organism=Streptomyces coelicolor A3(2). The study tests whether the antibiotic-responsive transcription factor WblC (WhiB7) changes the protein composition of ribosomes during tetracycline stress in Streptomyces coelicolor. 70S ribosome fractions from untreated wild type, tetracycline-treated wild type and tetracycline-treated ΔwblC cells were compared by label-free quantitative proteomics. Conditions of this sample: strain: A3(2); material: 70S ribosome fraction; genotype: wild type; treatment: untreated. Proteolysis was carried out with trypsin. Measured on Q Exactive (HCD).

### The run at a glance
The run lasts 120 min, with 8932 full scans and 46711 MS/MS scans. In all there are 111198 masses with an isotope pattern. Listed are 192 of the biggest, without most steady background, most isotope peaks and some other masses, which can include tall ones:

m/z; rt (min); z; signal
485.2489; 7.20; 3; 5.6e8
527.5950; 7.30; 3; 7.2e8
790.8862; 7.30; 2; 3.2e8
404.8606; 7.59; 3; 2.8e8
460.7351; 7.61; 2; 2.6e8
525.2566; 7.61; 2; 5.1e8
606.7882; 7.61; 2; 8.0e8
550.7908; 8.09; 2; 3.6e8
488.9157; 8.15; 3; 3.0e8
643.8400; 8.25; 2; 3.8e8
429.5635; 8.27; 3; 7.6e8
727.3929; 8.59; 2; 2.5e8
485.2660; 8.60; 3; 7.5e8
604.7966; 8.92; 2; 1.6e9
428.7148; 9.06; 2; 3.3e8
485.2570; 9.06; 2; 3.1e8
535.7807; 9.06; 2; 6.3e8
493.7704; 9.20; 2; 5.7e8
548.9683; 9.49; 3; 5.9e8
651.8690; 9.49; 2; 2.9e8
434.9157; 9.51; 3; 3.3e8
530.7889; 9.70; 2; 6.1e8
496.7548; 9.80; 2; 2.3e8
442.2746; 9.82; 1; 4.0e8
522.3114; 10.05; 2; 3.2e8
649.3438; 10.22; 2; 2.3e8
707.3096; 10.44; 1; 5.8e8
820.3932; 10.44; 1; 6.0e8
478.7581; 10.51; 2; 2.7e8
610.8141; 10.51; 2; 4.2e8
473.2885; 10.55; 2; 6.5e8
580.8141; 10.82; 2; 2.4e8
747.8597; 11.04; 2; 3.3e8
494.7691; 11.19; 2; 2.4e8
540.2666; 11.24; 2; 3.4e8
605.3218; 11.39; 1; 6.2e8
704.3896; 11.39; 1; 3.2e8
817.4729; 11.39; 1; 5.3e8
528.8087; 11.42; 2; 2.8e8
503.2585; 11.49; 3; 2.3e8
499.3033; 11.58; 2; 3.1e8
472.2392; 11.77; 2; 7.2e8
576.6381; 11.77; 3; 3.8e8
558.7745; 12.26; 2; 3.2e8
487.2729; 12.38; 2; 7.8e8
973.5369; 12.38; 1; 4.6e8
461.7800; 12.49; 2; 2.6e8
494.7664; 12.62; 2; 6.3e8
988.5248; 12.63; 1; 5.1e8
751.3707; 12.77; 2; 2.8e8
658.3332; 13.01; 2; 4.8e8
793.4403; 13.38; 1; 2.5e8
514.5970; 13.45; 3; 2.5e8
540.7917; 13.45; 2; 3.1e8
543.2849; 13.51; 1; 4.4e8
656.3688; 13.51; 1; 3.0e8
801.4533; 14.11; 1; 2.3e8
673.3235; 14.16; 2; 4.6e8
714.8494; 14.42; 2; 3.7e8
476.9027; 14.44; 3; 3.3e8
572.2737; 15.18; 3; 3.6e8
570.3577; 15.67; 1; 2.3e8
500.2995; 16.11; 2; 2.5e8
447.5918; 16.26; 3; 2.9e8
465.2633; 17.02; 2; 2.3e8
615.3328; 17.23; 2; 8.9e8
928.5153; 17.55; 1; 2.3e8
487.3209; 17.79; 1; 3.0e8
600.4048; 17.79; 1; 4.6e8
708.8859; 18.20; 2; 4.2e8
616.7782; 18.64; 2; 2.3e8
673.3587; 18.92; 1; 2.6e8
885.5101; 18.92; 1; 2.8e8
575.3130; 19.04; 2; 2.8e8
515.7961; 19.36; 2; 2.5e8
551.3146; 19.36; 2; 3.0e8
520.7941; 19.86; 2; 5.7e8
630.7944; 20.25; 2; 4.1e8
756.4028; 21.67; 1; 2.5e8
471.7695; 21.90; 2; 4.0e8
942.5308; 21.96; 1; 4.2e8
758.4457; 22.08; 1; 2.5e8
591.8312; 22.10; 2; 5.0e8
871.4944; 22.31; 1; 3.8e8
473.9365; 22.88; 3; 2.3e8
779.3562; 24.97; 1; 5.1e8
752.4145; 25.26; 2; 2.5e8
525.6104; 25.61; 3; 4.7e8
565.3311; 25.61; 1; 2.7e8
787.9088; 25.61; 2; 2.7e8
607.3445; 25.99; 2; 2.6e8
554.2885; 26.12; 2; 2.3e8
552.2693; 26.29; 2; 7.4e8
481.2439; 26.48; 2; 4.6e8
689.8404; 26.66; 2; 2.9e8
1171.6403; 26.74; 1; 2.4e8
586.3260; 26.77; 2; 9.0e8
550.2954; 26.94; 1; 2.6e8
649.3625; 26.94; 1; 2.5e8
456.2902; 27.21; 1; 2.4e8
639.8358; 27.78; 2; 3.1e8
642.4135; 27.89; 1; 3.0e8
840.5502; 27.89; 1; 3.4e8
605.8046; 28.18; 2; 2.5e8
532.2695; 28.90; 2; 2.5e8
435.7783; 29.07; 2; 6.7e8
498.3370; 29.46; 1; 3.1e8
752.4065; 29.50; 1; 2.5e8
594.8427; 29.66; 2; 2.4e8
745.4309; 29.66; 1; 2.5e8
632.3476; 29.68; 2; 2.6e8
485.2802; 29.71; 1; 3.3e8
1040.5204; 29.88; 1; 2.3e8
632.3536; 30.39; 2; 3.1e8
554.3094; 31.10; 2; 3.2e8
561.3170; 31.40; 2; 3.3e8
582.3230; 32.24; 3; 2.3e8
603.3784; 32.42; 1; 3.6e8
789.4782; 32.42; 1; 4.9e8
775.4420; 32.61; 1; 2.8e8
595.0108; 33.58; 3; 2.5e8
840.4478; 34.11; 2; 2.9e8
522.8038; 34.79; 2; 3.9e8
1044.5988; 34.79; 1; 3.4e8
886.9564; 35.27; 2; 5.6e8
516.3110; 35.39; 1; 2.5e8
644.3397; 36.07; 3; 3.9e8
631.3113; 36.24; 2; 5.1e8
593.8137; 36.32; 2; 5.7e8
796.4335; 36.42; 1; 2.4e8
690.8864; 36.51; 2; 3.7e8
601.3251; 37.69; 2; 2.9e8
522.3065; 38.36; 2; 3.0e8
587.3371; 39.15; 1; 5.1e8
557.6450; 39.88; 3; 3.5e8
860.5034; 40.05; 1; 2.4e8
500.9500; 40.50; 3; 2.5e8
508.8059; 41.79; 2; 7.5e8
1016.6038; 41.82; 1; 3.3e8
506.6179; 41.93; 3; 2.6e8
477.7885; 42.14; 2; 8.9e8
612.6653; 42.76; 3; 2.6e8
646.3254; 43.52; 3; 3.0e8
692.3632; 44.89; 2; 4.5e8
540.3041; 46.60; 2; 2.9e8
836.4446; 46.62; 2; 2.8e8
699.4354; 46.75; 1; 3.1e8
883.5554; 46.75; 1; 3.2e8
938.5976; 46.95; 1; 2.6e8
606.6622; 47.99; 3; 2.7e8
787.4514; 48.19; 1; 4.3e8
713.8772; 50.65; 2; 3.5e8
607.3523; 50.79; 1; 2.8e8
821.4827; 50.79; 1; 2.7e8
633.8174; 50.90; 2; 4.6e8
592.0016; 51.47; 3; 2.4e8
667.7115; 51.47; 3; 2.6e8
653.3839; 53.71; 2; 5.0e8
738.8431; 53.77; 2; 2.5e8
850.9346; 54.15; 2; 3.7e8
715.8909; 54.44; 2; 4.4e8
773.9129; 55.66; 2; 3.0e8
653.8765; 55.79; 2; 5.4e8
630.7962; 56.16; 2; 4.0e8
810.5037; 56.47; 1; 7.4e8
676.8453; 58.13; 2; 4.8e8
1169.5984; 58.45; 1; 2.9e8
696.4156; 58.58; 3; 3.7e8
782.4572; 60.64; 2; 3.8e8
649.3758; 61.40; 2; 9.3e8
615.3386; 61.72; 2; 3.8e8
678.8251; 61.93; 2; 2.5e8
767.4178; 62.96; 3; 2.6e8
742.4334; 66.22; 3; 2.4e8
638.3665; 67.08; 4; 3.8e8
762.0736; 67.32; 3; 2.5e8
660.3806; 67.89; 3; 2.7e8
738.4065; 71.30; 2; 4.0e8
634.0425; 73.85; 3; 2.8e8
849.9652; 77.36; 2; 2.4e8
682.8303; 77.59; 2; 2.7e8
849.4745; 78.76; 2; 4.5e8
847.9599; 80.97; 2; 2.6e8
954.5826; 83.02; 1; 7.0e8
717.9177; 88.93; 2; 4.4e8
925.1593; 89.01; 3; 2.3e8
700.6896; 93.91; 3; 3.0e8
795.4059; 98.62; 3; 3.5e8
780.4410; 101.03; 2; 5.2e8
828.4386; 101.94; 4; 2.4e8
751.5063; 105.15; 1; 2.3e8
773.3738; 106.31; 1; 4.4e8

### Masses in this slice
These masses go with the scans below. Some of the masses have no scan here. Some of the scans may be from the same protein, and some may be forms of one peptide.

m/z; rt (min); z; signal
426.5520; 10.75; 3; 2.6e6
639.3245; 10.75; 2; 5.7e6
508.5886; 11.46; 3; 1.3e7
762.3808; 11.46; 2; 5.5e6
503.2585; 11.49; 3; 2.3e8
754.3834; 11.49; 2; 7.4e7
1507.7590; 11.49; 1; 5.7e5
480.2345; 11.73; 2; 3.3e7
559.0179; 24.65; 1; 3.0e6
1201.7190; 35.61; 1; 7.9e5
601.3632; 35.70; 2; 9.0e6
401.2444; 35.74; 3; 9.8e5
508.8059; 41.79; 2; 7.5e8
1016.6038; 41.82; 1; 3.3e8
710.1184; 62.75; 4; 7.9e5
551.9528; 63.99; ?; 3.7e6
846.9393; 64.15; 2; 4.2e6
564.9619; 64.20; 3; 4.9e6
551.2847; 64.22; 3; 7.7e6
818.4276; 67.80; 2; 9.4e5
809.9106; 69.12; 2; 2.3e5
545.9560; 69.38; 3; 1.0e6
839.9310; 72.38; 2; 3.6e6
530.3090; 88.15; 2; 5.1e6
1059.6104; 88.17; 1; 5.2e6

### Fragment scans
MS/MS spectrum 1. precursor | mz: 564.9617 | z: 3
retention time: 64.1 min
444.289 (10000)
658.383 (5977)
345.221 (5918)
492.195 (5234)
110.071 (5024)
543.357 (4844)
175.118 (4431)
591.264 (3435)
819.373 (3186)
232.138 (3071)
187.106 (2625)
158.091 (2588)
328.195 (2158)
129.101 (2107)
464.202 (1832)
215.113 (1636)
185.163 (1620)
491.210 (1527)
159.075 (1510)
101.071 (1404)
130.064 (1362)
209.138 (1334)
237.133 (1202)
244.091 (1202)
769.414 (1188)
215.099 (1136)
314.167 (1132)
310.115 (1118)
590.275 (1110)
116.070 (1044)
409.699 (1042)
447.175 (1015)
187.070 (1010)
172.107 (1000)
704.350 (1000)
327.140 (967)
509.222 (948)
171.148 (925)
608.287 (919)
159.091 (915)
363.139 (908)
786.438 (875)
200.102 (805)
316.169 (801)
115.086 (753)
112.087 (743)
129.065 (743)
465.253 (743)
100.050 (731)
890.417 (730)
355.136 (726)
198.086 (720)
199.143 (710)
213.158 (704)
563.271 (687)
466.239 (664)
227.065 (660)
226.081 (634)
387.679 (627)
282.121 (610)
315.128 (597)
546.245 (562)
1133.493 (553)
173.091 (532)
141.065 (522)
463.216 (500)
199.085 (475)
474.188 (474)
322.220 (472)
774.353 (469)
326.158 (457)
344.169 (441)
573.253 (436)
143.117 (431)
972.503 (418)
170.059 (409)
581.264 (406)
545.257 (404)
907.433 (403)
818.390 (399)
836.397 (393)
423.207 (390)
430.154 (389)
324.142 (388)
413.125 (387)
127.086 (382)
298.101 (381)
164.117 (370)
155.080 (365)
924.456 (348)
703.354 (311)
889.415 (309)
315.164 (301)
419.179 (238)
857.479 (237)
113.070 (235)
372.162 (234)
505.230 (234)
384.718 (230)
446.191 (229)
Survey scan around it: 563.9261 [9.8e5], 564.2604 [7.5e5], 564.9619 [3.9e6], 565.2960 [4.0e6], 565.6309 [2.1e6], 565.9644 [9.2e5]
Shortlist:
#1 QWH[Carbamidomethyl]VIDAQDVVLGR: very weak, 20%
#2 [Carbamidomethyl]-QWHVIDAQDVVLGR: very weak, 10%
These differ only in where the modification sits.
Peak assignments (top candidate):
101.07,a1
110.07,imm(H)
112.09,imm(R-NH3)
158.09,y1-NH3
159.08,internal DA-CO
159.09,imm(W)
171.15,internal VV-CO
172.11,internal AQ-CO
175.12,y1
185.16,internal VI-CO
187.07,internal DA
187.11,internal DV-CO
199.14,internal VV
200.10,internal AQ
213.16,internal VI
215.10,internal DV
215.11,y2-NH3
232.14,y2
244.09,internal QD
314.17,internal DVV
315.13,internal DAQ
328.20,y3-NH3
345.22,y3
384.72,y7-H2O++
409.70,b6-H2O++
430.15,internal DAQD
444.29,y4
491.21,b3-H2O
492.20,b3-NH3
509.22,b3
543.36,y5
590.28,b4-H2O
591.26,b4-NH3
608.29,b4
658.38,y6
704.35,b5-NH3
769.41,y7-NH3
786.44,y7
818.39,b6-H2O
819.37,b6-NH3
836.40,b6
857.48,y8
890.42,b7-NH3
907.43,b7
972.50,y9
1133.49,b9-NH3

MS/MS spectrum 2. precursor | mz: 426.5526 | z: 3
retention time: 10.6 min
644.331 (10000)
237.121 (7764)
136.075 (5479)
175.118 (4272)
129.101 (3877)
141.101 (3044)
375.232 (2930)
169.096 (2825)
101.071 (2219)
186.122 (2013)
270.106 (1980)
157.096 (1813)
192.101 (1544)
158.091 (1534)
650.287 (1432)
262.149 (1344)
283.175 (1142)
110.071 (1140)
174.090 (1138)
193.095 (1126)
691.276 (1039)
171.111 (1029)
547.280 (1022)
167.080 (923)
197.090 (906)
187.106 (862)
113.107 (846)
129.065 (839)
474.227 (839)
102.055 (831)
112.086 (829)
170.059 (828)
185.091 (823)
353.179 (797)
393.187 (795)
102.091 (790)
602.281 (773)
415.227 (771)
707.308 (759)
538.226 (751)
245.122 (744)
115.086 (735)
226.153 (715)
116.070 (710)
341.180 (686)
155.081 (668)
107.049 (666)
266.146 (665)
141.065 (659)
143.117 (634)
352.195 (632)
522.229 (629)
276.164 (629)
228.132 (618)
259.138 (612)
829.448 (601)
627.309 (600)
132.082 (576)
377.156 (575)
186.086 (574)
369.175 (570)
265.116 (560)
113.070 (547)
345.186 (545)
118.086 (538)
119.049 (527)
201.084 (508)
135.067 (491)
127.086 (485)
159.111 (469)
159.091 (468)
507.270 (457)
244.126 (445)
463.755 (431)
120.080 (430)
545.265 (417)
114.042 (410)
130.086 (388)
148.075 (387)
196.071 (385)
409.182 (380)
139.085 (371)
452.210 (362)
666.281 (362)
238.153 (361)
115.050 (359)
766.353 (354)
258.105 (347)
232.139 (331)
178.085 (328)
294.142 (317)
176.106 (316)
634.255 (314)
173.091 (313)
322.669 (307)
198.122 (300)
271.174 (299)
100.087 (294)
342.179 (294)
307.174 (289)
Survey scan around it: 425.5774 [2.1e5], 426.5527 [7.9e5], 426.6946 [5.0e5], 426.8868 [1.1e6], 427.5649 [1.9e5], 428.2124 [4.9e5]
Shortlist:
#1 TYSPK[Carbamidomethyl]PGDVTR: strong, 90%
Peak assignments:
112.09,imm(R-NH3)
136.08,imm(Y)
158.09,y1-NH3
175.12,y1
237.12,a2
259.14,y2-NH3
265.12,b2
270.11,internal PGD
276.16,y2
322.67,y6++
369.18,internal PGDV
375.23,y3
415.23,y7++
452.21,b8++
463.76,y8++
507.27,y9++
547.28,y5
627.31,y6-NH3
644.33,y6
829.45,y7

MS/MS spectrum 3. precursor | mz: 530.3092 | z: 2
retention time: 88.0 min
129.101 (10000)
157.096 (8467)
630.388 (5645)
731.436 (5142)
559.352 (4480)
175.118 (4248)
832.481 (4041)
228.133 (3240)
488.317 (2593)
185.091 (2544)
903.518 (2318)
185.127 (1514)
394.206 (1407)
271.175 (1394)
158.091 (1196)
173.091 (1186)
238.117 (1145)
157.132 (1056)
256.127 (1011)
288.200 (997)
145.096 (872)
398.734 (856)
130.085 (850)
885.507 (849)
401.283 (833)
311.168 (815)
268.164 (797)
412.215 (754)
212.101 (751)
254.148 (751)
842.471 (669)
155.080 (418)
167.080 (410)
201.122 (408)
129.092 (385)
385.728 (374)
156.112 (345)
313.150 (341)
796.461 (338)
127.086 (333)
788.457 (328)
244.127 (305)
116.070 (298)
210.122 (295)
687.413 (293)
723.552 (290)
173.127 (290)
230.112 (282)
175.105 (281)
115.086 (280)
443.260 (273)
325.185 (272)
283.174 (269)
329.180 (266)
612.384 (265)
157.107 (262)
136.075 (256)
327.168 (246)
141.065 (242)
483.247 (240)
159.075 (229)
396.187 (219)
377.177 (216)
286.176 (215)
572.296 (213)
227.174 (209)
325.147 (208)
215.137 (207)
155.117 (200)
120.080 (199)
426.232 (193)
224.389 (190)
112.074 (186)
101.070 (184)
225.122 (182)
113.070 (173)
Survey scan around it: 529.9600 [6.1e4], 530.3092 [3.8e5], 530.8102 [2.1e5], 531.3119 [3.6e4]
Shortlist:
#1 [Carbamyl]-LATTAASILR: strong, 90%
Peak assignments:
129.10,a1
141.07,internal AS-H2O
145.10,internal AT-CO
155.08,internal AT-H2O
157.10,b1
157.11,y1-H2O
158.09,y1-NH3
159.08,internal AS
173.09,internal AT
173.13,internal SI-CO
175.12,y1
201.12,internal SI
210.12,b2-H2O
212.10,internal AAS-H2O
227.17,internal IL
228.13,b2
230.11,internal AAS
244.13,internal TAA
271.18,y2-NH3
288.20,y2
311.17,b3-H2O
329.18,b3
401.28,y3
412.22,b4-H2O
443.26,y9-H2O++
483.25,b5-H2O
488.32,y4
559.35,y5
572.30,b6
612.38,y6-H2O
630.39,y6
731.44,y7
832.48,y8
885.51,b9
903.52,y9

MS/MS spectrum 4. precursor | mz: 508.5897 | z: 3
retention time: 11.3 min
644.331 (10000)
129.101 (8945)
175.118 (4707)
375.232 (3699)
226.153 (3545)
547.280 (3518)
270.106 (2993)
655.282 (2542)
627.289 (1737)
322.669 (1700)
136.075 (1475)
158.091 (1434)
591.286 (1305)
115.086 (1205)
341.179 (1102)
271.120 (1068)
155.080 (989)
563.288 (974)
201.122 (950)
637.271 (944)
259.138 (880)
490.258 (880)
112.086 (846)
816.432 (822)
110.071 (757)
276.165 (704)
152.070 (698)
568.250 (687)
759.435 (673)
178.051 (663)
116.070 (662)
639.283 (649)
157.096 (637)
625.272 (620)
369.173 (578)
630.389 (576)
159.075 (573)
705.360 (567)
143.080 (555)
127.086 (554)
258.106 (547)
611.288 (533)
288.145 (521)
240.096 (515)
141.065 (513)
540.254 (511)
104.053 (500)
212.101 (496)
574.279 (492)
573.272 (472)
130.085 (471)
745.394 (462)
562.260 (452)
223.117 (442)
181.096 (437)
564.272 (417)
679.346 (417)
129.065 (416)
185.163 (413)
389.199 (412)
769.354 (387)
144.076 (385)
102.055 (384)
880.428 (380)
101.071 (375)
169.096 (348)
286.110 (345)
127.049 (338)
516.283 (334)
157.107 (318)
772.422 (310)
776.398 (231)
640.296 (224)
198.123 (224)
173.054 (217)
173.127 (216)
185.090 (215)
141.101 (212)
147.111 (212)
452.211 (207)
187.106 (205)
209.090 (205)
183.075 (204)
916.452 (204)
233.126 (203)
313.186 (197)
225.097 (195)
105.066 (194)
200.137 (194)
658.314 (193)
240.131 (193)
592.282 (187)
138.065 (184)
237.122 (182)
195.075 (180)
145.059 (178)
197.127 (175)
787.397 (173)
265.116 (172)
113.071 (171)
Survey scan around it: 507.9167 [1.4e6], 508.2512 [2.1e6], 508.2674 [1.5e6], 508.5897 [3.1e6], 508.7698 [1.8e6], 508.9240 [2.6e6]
Against scan 2, the neutral mass is about 246.11 Da heavier. Recurring here: scan 2's y1, y2, y3, y5, y6 and y6++.
Shortlist:
#1 M[Oxidation]RTYSPKPGDVTR: very strong, 99%
Peak assignments:
104.05,imm(M)
112.09,imm(R-NH3)
136.08,imm(Y)
157.11,y1-H2O
158.09,y1-NH3
175.12,y1
237.12,y4-NH3++
259.14,y2-NH3
270.11,internal PGD
276.17,y2
313.19,internal SPK
322.67,y6++
369.17,internal PGDV
375.23,y3
490.26,y4
540.25,a4
547.28,y5
568.25,b4
591.29,b5-CH4SO
627.29,a5
637.27,b5-H2O
644.33,y6
655.28,b5
772.42,y7
816.43,b7-CH4SO
880.43,b7

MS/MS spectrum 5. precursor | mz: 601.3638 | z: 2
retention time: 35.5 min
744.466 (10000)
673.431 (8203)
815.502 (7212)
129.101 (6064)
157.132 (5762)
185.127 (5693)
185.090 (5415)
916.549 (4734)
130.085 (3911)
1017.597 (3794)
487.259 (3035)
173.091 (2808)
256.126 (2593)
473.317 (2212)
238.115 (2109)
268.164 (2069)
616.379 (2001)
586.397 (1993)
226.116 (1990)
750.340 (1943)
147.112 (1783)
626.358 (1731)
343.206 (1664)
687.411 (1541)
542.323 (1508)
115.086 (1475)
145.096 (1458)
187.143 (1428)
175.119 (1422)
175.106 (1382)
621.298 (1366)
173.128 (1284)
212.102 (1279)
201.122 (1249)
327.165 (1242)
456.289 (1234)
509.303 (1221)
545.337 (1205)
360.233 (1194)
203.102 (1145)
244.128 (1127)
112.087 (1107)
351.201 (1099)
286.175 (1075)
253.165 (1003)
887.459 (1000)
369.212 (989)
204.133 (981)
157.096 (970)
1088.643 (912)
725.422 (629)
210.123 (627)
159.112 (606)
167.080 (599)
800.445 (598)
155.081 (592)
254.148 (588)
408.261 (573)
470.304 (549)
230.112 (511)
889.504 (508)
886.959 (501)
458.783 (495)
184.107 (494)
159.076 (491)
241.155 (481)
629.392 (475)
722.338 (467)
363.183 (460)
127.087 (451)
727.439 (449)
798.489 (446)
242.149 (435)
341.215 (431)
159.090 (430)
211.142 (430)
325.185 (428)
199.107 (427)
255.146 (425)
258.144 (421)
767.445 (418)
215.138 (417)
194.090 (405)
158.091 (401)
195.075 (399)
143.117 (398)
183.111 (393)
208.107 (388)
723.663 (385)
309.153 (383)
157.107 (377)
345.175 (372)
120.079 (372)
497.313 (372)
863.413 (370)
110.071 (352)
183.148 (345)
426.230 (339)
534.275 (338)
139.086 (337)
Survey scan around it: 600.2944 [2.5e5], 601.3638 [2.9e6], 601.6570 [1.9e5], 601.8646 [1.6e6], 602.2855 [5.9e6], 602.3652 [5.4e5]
Shortlist:
#1 LATTAASILRGK: very strong, 99%
Peak assignments:
112.09,imm(R-NH3)
129.10,y1-H2O
130.09,y1-NH3
145.10,internal AT-CO
147.11,y1
155.08,internal AT-H2O
157.13,a2
159.08,internal AS
173.09,internal AT
173.13,internal SI-CO
175.11,internal TT-CO
183.11,internal SI-H2O
185.09,internal TT-H2O
185.13,b2
201.12,internal SI
203.10,internal TT
204.13,y2
212.10,internal AAS-H2O
226.12,internal TAA-H2O
230.11,internal AAS
244.13,internal TAA
268.16,b3-H2O
286.18,b3
343.21,y3-NH3
345.18,internal ATTA
360.23,y3
369.21,b4-H2O
408.26,y8++
456.29,y4-NH3
458.78,y9++
470.30,internal SILR
473.32,y4
509.30,y10++
586.40,y5
673.43,y6
727.44,y7-NH3
744.47,y7
798.49,y8-NH3
815.50,y8
916.55,y9
1017.60,y10
1088.64,y11

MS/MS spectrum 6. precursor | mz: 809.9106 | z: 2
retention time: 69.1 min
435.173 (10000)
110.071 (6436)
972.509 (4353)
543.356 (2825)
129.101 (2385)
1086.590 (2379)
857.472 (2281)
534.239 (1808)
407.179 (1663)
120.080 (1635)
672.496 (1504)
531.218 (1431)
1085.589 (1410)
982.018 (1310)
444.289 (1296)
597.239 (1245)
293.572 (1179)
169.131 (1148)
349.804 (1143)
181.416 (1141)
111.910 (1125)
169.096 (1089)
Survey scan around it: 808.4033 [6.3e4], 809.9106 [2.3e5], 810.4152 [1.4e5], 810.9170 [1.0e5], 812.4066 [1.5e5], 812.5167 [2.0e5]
Shortlist:
#1 [Gln->pyro-Glu]-QWHVIDAQDVVLGR: strong, 90%
Peak assignments:
110.07,imm(H)
407.18,a3
435.17,b3
444.29,y4
534.24,b4
543.36,y5
857.47,y8
972.51,y9
1085.59,y10

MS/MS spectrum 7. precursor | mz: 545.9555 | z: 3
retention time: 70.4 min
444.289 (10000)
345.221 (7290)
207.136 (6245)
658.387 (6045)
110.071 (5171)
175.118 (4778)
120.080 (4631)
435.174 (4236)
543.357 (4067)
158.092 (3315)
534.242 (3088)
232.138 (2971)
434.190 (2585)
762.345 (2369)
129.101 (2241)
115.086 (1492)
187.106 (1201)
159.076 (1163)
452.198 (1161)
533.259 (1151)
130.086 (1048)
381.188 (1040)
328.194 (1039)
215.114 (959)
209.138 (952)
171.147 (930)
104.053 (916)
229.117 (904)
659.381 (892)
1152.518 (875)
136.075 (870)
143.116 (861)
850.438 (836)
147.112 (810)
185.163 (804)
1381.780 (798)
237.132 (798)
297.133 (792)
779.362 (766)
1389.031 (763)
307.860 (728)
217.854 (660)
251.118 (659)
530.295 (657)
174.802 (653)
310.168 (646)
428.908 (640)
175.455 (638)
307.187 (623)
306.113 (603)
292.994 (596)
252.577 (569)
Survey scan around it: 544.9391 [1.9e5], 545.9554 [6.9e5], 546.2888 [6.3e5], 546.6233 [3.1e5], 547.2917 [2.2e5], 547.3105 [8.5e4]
Shortlist:
#1 QWHVIDAQDVVLGR: very strong, 99%
Peak assignments:
110.07,imm(H)
158.09,y1-NH3
175.12,y1
209.14,internal HV-CO
215.11,y2-NH3
229.12,internal ID
232.14,y2
237.13,internal HV
297.13,b2-H2O
328.19,y3-NH3
345.22,y3
381.19,b6-H2O++
434.19,b3-H2O
435.17,b3-NH3
444.29,y4
452.20,b3
533.26,b4-H2O
534.24,b4-NH3
543.36,y5
658.39,y6
762.35,b6-NH3

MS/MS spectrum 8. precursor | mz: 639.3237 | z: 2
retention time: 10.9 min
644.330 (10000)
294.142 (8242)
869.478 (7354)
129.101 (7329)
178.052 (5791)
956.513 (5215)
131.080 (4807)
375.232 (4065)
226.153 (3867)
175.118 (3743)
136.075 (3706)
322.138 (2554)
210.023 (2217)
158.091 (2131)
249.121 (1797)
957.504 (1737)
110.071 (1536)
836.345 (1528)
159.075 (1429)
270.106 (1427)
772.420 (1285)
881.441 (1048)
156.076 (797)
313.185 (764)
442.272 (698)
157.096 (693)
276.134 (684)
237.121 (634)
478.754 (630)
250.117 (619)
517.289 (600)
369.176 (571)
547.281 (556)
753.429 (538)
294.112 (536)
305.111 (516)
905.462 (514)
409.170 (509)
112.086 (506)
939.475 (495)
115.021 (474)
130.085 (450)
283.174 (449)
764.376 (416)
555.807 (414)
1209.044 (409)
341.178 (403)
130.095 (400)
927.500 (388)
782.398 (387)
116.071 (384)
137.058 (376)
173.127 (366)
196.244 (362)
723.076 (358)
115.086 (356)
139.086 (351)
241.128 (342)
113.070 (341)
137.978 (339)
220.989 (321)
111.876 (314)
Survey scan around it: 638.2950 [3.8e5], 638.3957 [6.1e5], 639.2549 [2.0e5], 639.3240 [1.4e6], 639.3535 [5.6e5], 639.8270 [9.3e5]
Same neutral mass as scan 2, at another charge and at about the same time. A modification may sit on another residue here, which would move the fragments between the two sites. Shared peaks include scan 2's y1, y3, y5 and y6.
Shortlist:
#1 [Carbamidomethyl]-TYSPKPGDVTR: moderate, 70%
Peak assignments:
112.09,imm(R-NH3)
131.08,a1
136.08,imm(Y)
158.09,y1-NH3
159.08,b1
175.12,y1
226.15,internal PK
270.11,internal PGD
283.17,internal KPG
294.14,a2
313.19,internal SPK
322.14,b2
369.18,internal PGDV
375.23,y3
409.17,b3
478.75,y9++
547.28,y5
644.33,y6
772.42,y7
869.48,y8
939.48,y9-NH3
956.51,y9

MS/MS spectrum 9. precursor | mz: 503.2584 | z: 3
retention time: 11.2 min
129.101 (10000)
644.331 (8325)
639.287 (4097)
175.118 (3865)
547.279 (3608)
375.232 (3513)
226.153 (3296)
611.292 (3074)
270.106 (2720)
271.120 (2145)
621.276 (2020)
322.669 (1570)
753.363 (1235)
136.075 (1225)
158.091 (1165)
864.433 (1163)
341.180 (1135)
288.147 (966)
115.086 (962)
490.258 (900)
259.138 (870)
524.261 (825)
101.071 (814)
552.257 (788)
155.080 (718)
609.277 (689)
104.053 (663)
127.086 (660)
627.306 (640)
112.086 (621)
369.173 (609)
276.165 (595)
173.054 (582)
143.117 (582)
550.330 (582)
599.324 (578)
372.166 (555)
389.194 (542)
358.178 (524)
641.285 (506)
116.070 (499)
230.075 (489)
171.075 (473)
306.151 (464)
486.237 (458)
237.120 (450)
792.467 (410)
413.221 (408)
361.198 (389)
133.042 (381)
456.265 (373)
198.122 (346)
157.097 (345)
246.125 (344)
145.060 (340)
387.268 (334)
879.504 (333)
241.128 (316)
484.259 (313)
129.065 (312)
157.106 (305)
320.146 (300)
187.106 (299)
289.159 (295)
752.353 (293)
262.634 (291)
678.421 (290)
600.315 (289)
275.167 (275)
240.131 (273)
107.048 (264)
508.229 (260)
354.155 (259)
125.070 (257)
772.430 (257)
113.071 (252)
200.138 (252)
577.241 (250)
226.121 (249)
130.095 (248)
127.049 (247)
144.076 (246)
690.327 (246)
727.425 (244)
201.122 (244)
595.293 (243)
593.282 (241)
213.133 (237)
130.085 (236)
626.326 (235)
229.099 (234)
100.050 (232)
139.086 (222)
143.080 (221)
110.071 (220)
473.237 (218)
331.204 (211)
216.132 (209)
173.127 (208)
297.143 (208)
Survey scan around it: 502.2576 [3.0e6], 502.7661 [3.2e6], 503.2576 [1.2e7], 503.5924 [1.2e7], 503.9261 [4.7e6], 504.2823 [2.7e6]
Compared with scan 4, the neutral mass is about 15.99 Da lighter. The peaks in common include scan 4's y1, y2, y3, y4, y5, y6, y6++ and y7. Shifted by that mass: that scan's b4 to 552.26, b5 to 639.29, b7 to 864.43.
Shortlist:
#1 MRTYSPKPGDVTR: very strong, 99%
Peak assignments:
104.05,imm(M)
112.09,imm(R-NH3)
127.09,internal PG-CO
136.08,imm(Y)
145.06,internal GD-CO
155.08,internal PG
157.11,y1-H2O
158.09,y1-NH3
173.05,internal GD
173.13,internal VT-CO
175.12,y1
201.12,internal VT
226.15,internal PK
237.12,y4-NH3++
259.14,y2-NH3
270.11,internal PGD
271.12,b2-NH3
276.17,y2
288.15,b2
320.15,b5++
322.67,y6++
361.20,a3
369.17,internal PGDV
372.17,b3-NH3
375.23,y3
389.19,b3
490.26,y4
524.26,a4
547.28,y5
552.26,b4
611.29,a5
621.28,b5-H2O
626.33,y6-H2O
627.31,y6-NH3
639.29,b5
644.33,y6
772.43,y7
864.43,b7

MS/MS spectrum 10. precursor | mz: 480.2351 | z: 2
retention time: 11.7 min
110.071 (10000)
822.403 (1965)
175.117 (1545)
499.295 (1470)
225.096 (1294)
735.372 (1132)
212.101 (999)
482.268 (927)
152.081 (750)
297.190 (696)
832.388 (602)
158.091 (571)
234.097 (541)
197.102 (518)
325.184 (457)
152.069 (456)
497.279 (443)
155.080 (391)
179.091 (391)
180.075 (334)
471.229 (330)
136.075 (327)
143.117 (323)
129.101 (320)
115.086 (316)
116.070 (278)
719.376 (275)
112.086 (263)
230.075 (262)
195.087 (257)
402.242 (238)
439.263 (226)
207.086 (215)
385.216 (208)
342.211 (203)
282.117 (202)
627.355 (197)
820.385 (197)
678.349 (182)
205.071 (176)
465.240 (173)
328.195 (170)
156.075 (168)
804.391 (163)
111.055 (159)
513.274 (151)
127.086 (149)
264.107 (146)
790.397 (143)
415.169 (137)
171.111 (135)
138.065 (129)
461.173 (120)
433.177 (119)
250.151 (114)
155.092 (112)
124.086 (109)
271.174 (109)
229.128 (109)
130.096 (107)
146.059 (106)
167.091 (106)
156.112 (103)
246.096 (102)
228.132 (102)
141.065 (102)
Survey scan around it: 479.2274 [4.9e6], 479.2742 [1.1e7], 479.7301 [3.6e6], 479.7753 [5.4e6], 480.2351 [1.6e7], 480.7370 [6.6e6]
Shortlist: no confident match

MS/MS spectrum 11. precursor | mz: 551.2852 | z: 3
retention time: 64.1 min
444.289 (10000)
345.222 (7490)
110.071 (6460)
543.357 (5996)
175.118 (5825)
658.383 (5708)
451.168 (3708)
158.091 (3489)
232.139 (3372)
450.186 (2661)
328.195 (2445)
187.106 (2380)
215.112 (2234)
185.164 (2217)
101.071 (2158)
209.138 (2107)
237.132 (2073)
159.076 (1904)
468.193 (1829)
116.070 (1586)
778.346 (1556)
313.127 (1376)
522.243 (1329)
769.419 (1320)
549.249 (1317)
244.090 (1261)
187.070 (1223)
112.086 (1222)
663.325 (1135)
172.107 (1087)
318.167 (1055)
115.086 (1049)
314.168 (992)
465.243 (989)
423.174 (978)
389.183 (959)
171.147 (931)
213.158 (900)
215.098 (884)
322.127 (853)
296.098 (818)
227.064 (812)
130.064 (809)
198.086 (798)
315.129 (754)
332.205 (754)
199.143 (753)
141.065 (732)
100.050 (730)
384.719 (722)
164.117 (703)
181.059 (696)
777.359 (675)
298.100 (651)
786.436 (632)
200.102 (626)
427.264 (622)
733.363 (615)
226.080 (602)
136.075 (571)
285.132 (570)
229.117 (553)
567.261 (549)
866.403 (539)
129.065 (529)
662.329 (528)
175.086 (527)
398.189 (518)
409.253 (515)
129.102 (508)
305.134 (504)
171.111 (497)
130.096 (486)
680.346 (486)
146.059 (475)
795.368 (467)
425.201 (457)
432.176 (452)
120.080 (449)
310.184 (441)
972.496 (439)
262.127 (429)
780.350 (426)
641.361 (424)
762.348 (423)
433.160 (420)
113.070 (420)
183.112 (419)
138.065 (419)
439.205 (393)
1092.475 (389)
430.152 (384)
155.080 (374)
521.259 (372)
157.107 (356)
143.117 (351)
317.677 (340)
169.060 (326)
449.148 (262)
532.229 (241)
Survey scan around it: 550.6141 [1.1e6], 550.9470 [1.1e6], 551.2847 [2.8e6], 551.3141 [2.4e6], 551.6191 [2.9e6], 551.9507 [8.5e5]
Against scan 7, the neutral mass is about 15.99 Da heavier. Recurring here: that scan's y1, y2, y3, y4, y5 and y6. Moved by the same mass: scan 7's b3 to 468.19.
Shortlist:
#1 QW[Oxidation]HVIDAQDVVLGR: moderate, 75%
Peak assignments:
101.07,a1
110.07,imm(H)
112.09,imm(R-NH3)
143.12,internal LG-CO
157.11,y1-H2O
158.09,y1-NH3
159.08,internal DA-CO
171.11,internal LG
171.15,internal VV-CO
172.11,internal AQ-CO
175.12,y1
185.16,internal VI-CO
187.07,internal DA
199.14,internal VV
200.10,internal AQ
209.14,internal HV-CO
213.16,internal VI
215.11,y2-NH3
229.12,internal ID
232.14,y2
237.13,internal HV
244.09,internal QD
313.13,b2-H2O
314.17,internal DVV
315.13,internal DAQ
328.20,y3-NH3
345.22,y3
384.72,y7-H2O++
389.18,b6-H2O++
398.19,b6++
427.26,y4-NH3
430.15,internal DAQD
439.21,internal W[Oxidation]HV
444.29,y4
450.19,b3-H2O
451.17,b3-NH3
465.24,internal HVID
468.19,b3
543.36,y5
549.25,b4-H2O
567.26,b4
641.36,y6-NH3
658.38,y6
662.33,b5-H2O
663.33,b5-NH3
680.35,b5
769.42,y7-NH3
777.36,b6-H2O
778.35,b6-NH3
786.44,y7
795.37,b6
866.40,b7
972.50,y9
1092.48,b9-NH3

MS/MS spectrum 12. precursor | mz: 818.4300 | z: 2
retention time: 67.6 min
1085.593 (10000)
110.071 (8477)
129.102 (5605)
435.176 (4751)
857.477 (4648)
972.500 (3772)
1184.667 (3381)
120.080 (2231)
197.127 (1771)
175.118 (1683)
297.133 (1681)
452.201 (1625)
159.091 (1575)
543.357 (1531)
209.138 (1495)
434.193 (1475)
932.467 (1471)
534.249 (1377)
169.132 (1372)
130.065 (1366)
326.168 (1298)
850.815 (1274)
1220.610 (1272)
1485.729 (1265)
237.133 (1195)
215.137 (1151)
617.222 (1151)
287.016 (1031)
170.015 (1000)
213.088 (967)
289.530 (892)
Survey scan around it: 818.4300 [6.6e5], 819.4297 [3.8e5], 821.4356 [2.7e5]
Same neutral mass as scan 7, in a different charge state, but 3 min earlier. Recurring here: that scan's b3, y1 and y5.
Shortlist:
#1 QWHVIDAQDVVLGR: strong, 90%
Peak assignments:
110.07,imm(H)
159.09,imm(W)
175.12,y1
209.14,internal HV-CO
237.13,internal HV
297.13,b2-H2O
434.19,b3-H2O
435.18,b3-NH3
452.20,b3
534.25,b4-NH3
543.36,y5
857.48,y8
972.50,y9
1085.59,y10
1184.67,y11

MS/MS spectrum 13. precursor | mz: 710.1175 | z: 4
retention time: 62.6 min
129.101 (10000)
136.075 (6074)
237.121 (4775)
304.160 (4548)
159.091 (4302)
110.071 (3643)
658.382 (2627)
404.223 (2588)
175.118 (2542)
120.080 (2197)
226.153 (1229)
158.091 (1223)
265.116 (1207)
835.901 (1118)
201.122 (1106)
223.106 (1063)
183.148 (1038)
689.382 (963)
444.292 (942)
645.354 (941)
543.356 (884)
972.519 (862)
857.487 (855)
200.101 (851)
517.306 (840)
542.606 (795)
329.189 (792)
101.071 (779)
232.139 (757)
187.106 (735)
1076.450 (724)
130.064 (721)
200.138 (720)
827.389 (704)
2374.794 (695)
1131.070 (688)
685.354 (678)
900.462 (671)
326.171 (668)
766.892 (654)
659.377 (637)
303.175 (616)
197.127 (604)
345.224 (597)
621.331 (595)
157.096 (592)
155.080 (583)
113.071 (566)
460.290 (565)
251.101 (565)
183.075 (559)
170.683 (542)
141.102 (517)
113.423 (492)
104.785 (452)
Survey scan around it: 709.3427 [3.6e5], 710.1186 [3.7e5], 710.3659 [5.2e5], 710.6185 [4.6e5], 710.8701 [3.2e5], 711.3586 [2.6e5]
Compared with scan 12, this peptide measures about 1201.60 Da heavier. The peaks in common include that scan's y1, y5, y8 and y9.
Shortlist:
#1 TYSPKPGDVTRQWHVIDAQDVVLGR: strong, 90%
Peak assignments:
101.07,imm(Q)
110.07,imm(H)
136.08,imm(Y)
155.08,internal PG
158.09,y1-NH3
159.09,imm(W)
175.12,y1
200.10,internal AQ
201.12,internal VT
223.11,internal YS-CO
226.15,internal PK
232.14,y2
237.12,a2
251.10,internal YS
265.12,b2
345.22,y3
444.29,y4
543.36,y5
658.38,y6
827.39,b14++
857.49,y8
972.52,y9
1131.07,y20++

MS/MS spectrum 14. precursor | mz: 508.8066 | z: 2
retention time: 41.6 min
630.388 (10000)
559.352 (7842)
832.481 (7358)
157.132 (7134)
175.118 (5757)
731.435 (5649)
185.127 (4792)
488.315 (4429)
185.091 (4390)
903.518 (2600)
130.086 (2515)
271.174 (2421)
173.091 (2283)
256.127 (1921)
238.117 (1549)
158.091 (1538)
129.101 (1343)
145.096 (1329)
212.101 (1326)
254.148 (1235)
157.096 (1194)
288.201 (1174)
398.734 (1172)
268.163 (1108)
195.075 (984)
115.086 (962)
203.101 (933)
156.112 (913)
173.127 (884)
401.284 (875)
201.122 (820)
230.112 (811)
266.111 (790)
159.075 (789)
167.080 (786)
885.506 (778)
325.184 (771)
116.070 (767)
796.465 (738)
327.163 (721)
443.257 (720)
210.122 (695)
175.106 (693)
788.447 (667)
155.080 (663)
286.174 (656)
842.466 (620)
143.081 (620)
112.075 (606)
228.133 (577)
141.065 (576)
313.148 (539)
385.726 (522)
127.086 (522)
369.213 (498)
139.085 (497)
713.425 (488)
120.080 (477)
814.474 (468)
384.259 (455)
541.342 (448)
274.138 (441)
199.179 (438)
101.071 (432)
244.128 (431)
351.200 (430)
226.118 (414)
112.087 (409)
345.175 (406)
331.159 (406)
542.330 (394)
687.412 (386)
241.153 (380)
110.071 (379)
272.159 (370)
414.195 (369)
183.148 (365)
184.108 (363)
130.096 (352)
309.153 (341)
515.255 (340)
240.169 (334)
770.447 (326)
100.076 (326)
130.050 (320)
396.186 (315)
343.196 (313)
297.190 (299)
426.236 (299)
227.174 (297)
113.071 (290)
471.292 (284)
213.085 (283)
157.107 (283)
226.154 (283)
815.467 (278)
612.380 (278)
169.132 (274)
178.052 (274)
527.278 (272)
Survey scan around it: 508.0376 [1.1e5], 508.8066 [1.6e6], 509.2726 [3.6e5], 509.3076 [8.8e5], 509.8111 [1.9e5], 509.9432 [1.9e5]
Against scan 3, this peptide measures about 43.01 Da lighter. Recurring here: that scan's y2, y3, y4, y5, y6, y7, y8 and y9. Shifted by that mass: scan 3's b2 to 185.13, b3 to 286.17.
Shortlist:
#1 LATTAASILR: very strong, 99%
Peak assignments:
112.09,imm(R-NH3)
115.09,internal AA-CO
141.07,internal AS-H2O
143.08,internal AA
145.10,internal AT-CO
155.08,internal AT-H2O
157.11,y1-H2O
157.13,a2
158.09,y1-NH3
159.08,internal AS
173.09,internal AT
173.13,internal SI-CO
175.11,internal TT-CO
175.12,y1
185.09,internal TT-H2O
185.13,b2
199.18,internal IL-CO
201.12,internal SI
203.10,internal TT
212.10,internal AAS-H2O
226.12,internal TAA-H2O
227.17,internal IL
230.11,internal AAS
244.13,internal TAA
254.15,internal ASI-H2O
256.13,internal ATT-H2O
268.16,b3-H2O
271.17,y2-NH3
272.16,internal ASI
274.14,internal ATT
286.17,b3
288.20,y2
331.16,internal TAAS
343.20,internal AASI
345.18,internal ATTA
369.21,b4-H2O
384.26,y3-NH3
401.28,y3
443.26,y9-H2O++
471.29,y4-NH3
488.32,y4
541.34,y5-H2O
542.33,y5-NH3
559.35,y5
612.38,y6-H2O
630.39,y6
713.43,y7-H2O
731.44,y7
814.47,y8-H2O
832.48,y8
885.51,y9-H2O
903.52,y9

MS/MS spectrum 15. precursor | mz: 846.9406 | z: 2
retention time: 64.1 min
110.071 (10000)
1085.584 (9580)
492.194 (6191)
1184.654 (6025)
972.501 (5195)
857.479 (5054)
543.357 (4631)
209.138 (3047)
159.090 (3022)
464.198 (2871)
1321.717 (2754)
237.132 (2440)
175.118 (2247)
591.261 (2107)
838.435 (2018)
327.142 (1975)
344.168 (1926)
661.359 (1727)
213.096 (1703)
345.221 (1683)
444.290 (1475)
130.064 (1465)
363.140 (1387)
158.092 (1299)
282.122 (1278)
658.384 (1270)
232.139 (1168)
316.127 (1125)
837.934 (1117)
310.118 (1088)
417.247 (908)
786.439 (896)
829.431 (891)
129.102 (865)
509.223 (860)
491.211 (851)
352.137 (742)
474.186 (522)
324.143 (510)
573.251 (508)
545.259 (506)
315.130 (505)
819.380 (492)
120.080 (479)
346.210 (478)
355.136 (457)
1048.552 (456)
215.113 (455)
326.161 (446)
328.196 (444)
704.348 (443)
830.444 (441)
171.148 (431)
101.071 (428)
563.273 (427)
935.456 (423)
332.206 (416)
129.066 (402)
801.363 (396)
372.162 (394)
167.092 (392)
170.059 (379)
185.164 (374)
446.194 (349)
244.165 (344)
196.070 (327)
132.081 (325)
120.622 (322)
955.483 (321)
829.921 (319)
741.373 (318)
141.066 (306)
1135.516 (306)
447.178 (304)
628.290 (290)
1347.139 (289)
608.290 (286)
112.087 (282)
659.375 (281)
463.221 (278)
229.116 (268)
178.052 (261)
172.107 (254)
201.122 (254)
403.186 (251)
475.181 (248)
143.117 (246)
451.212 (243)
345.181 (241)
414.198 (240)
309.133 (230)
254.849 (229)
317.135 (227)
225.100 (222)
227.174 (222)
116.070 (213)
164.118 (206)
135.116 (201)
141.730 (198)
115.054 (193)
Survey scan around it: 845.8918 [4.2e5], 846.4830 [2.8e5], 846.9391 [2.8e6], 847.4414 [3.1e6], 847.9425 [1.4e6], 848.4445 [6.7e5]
Shortlist: no peptide assigned

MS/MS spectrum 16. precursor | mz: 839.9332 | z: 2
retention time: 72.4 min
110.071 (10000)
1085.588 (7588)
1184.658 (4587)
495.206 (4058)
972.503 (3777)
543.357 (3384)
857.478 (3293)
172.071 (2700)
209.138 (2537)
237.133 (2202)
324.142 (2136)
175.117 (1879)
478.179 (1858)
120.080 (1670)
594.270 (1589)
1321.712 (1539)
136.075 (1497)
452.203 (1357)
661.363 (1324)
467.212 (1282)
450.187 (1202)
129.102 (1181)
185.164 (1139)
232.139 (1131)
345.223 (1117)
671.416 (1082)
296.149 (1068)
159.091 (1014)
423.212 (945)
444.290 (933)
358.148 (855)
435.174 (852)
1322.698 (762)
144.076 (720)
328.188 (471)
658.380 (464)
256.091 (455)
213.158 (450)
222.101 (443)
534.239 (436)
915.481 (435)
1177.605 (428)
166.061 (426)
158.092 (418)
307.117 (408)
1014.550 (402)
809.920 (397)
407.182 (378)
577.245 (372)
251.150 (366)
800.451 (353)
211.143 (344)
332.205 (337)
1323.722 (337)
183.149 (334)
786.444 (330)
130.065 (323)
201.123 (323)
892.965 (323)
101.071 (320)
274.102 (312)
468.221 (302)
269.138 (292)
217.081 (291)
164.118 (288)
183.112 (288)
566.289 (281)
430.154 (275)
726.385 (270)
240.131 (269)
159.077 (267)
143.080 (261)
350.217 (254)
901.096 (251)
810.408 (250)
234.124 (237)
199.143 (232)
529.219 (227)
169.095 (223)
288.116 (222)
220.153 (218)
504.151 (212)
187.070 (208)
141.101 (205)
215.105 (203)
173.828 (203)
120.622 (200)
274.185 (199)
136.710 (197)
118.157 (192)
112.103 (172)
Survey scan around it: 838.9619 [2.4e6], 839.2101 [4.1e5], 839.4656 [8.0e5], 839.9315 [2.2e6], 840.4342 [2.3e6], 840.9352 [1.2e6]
Against scan 12, the neutral mass is about 43.01 Da heavier. The peaks in common include scan 12's y1, y5, y8, y9, y10 and y11. Moved by the same mass: scan 12's b3 to 495.21.
Shortlist:
#1 [Carbamyl]-QWHVIDAQDVVLGR: strong, 90%
Peak assignments:
101.07,imm(Q)
110.07,imm(H)
144.08,a1
158.09,y1-NH3
159.08,internal DA-CO
159.09,imm(W)
172.07,b1
175.12,y1
185.16,internal VI-CO
187.07,internal DA
199.14,internal VV
209.14,internal HV-CO
213.16,internal VI
232.14,y2
237.13,internal HV
296.15,internal WH-CO
324.14,internal WH
345.22,y3
350.22,internal HVI
358.15,b2
423.21,internal WHV
430.15,internal DAQD
444.29,y4
467.21,a3
478.18,b3-NH3
495.21,b3
543.36,y5
577.25,b4-NH3
594.27,b4
658.38,y6
661.36,y12++
786.44,y7
857.48,y8
972.50,y9
1085.59,y10
1184.66,y11
1321.71,y12

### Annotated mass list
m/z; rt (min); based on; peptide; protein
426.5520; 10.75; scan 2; TYSPK[Carbamidomethyl]PGDVTR; rplM
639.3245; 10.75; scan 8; [Carbamidomethyl]-TYSPKPGDVTR (uncertain); rplM, if the peptide is right
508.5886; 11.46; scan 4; M[Oxidation]RTYSPKPGDVTR; rplM
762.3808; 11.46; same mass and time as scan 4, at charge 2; M[Oxidation]RTYSPKPGDVTR; rplM
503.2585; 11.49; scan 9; MRTYSPKPGDVTR; rplM
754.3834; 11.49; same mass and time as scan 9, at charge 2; MRTYSPKPGDVTR; rplM
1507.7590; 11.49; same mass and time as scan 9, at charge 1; MRTYSPKPGDVTR; rplM
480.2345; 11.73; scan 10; no label; -
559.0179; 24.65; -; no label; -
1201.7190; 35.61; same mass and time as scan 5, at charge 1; LATTAASILRGK; rplM
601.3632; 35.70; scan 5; LATTAASILRGK; rplM
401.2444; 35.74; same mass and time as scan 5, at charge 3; LATTAASILRGK; rplM
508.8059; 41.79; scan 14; LATTAASILR; rplM
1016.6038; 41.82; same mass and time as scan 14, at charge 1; LATTAASILR; rplM
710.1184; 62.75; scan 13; TYSPKPGDVTRQWHVIDAQDVVLGR; rplM
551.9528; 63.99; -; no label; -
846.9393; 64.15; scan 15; no label; -
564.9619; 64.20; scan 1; QWH[Carbamidomethyl]VIDAQDVVLGR (only a guess); rplM, if the peptide is right
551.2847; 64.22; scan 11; QW[Oxidation]HVIDAQDVVLGR (uncertain); rplM, if the peptide is right
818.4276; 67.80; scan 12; QWHVIDAQDVVLGR; rplM
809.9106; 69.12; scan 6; [Gln->pyro-Glu]-QWHVIDAQDVVLGR; rplM
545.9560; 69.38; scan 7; QWHVIDAQDVVLGR; rplM
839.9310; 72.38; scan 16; [Carbamyl]-QWHVIDAQDVVLGR; rplM
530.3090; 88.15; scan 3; [Carbamyl]-LATTAASILR; rplM
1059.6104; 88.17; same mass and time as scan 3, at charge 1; [Carbamyl]-LATTAASILR; rplM

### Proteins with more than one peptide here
- Scans 2, 3, 4, 5, 6, 7, 9, 12, 13, 14 and 16: 6 peptides of Large ribosomal subunit protein uL13 (rplM, Q53874). These scans cover residues 1-39 of its 147 residues. Scans 1, 8 and 11 may belong here too.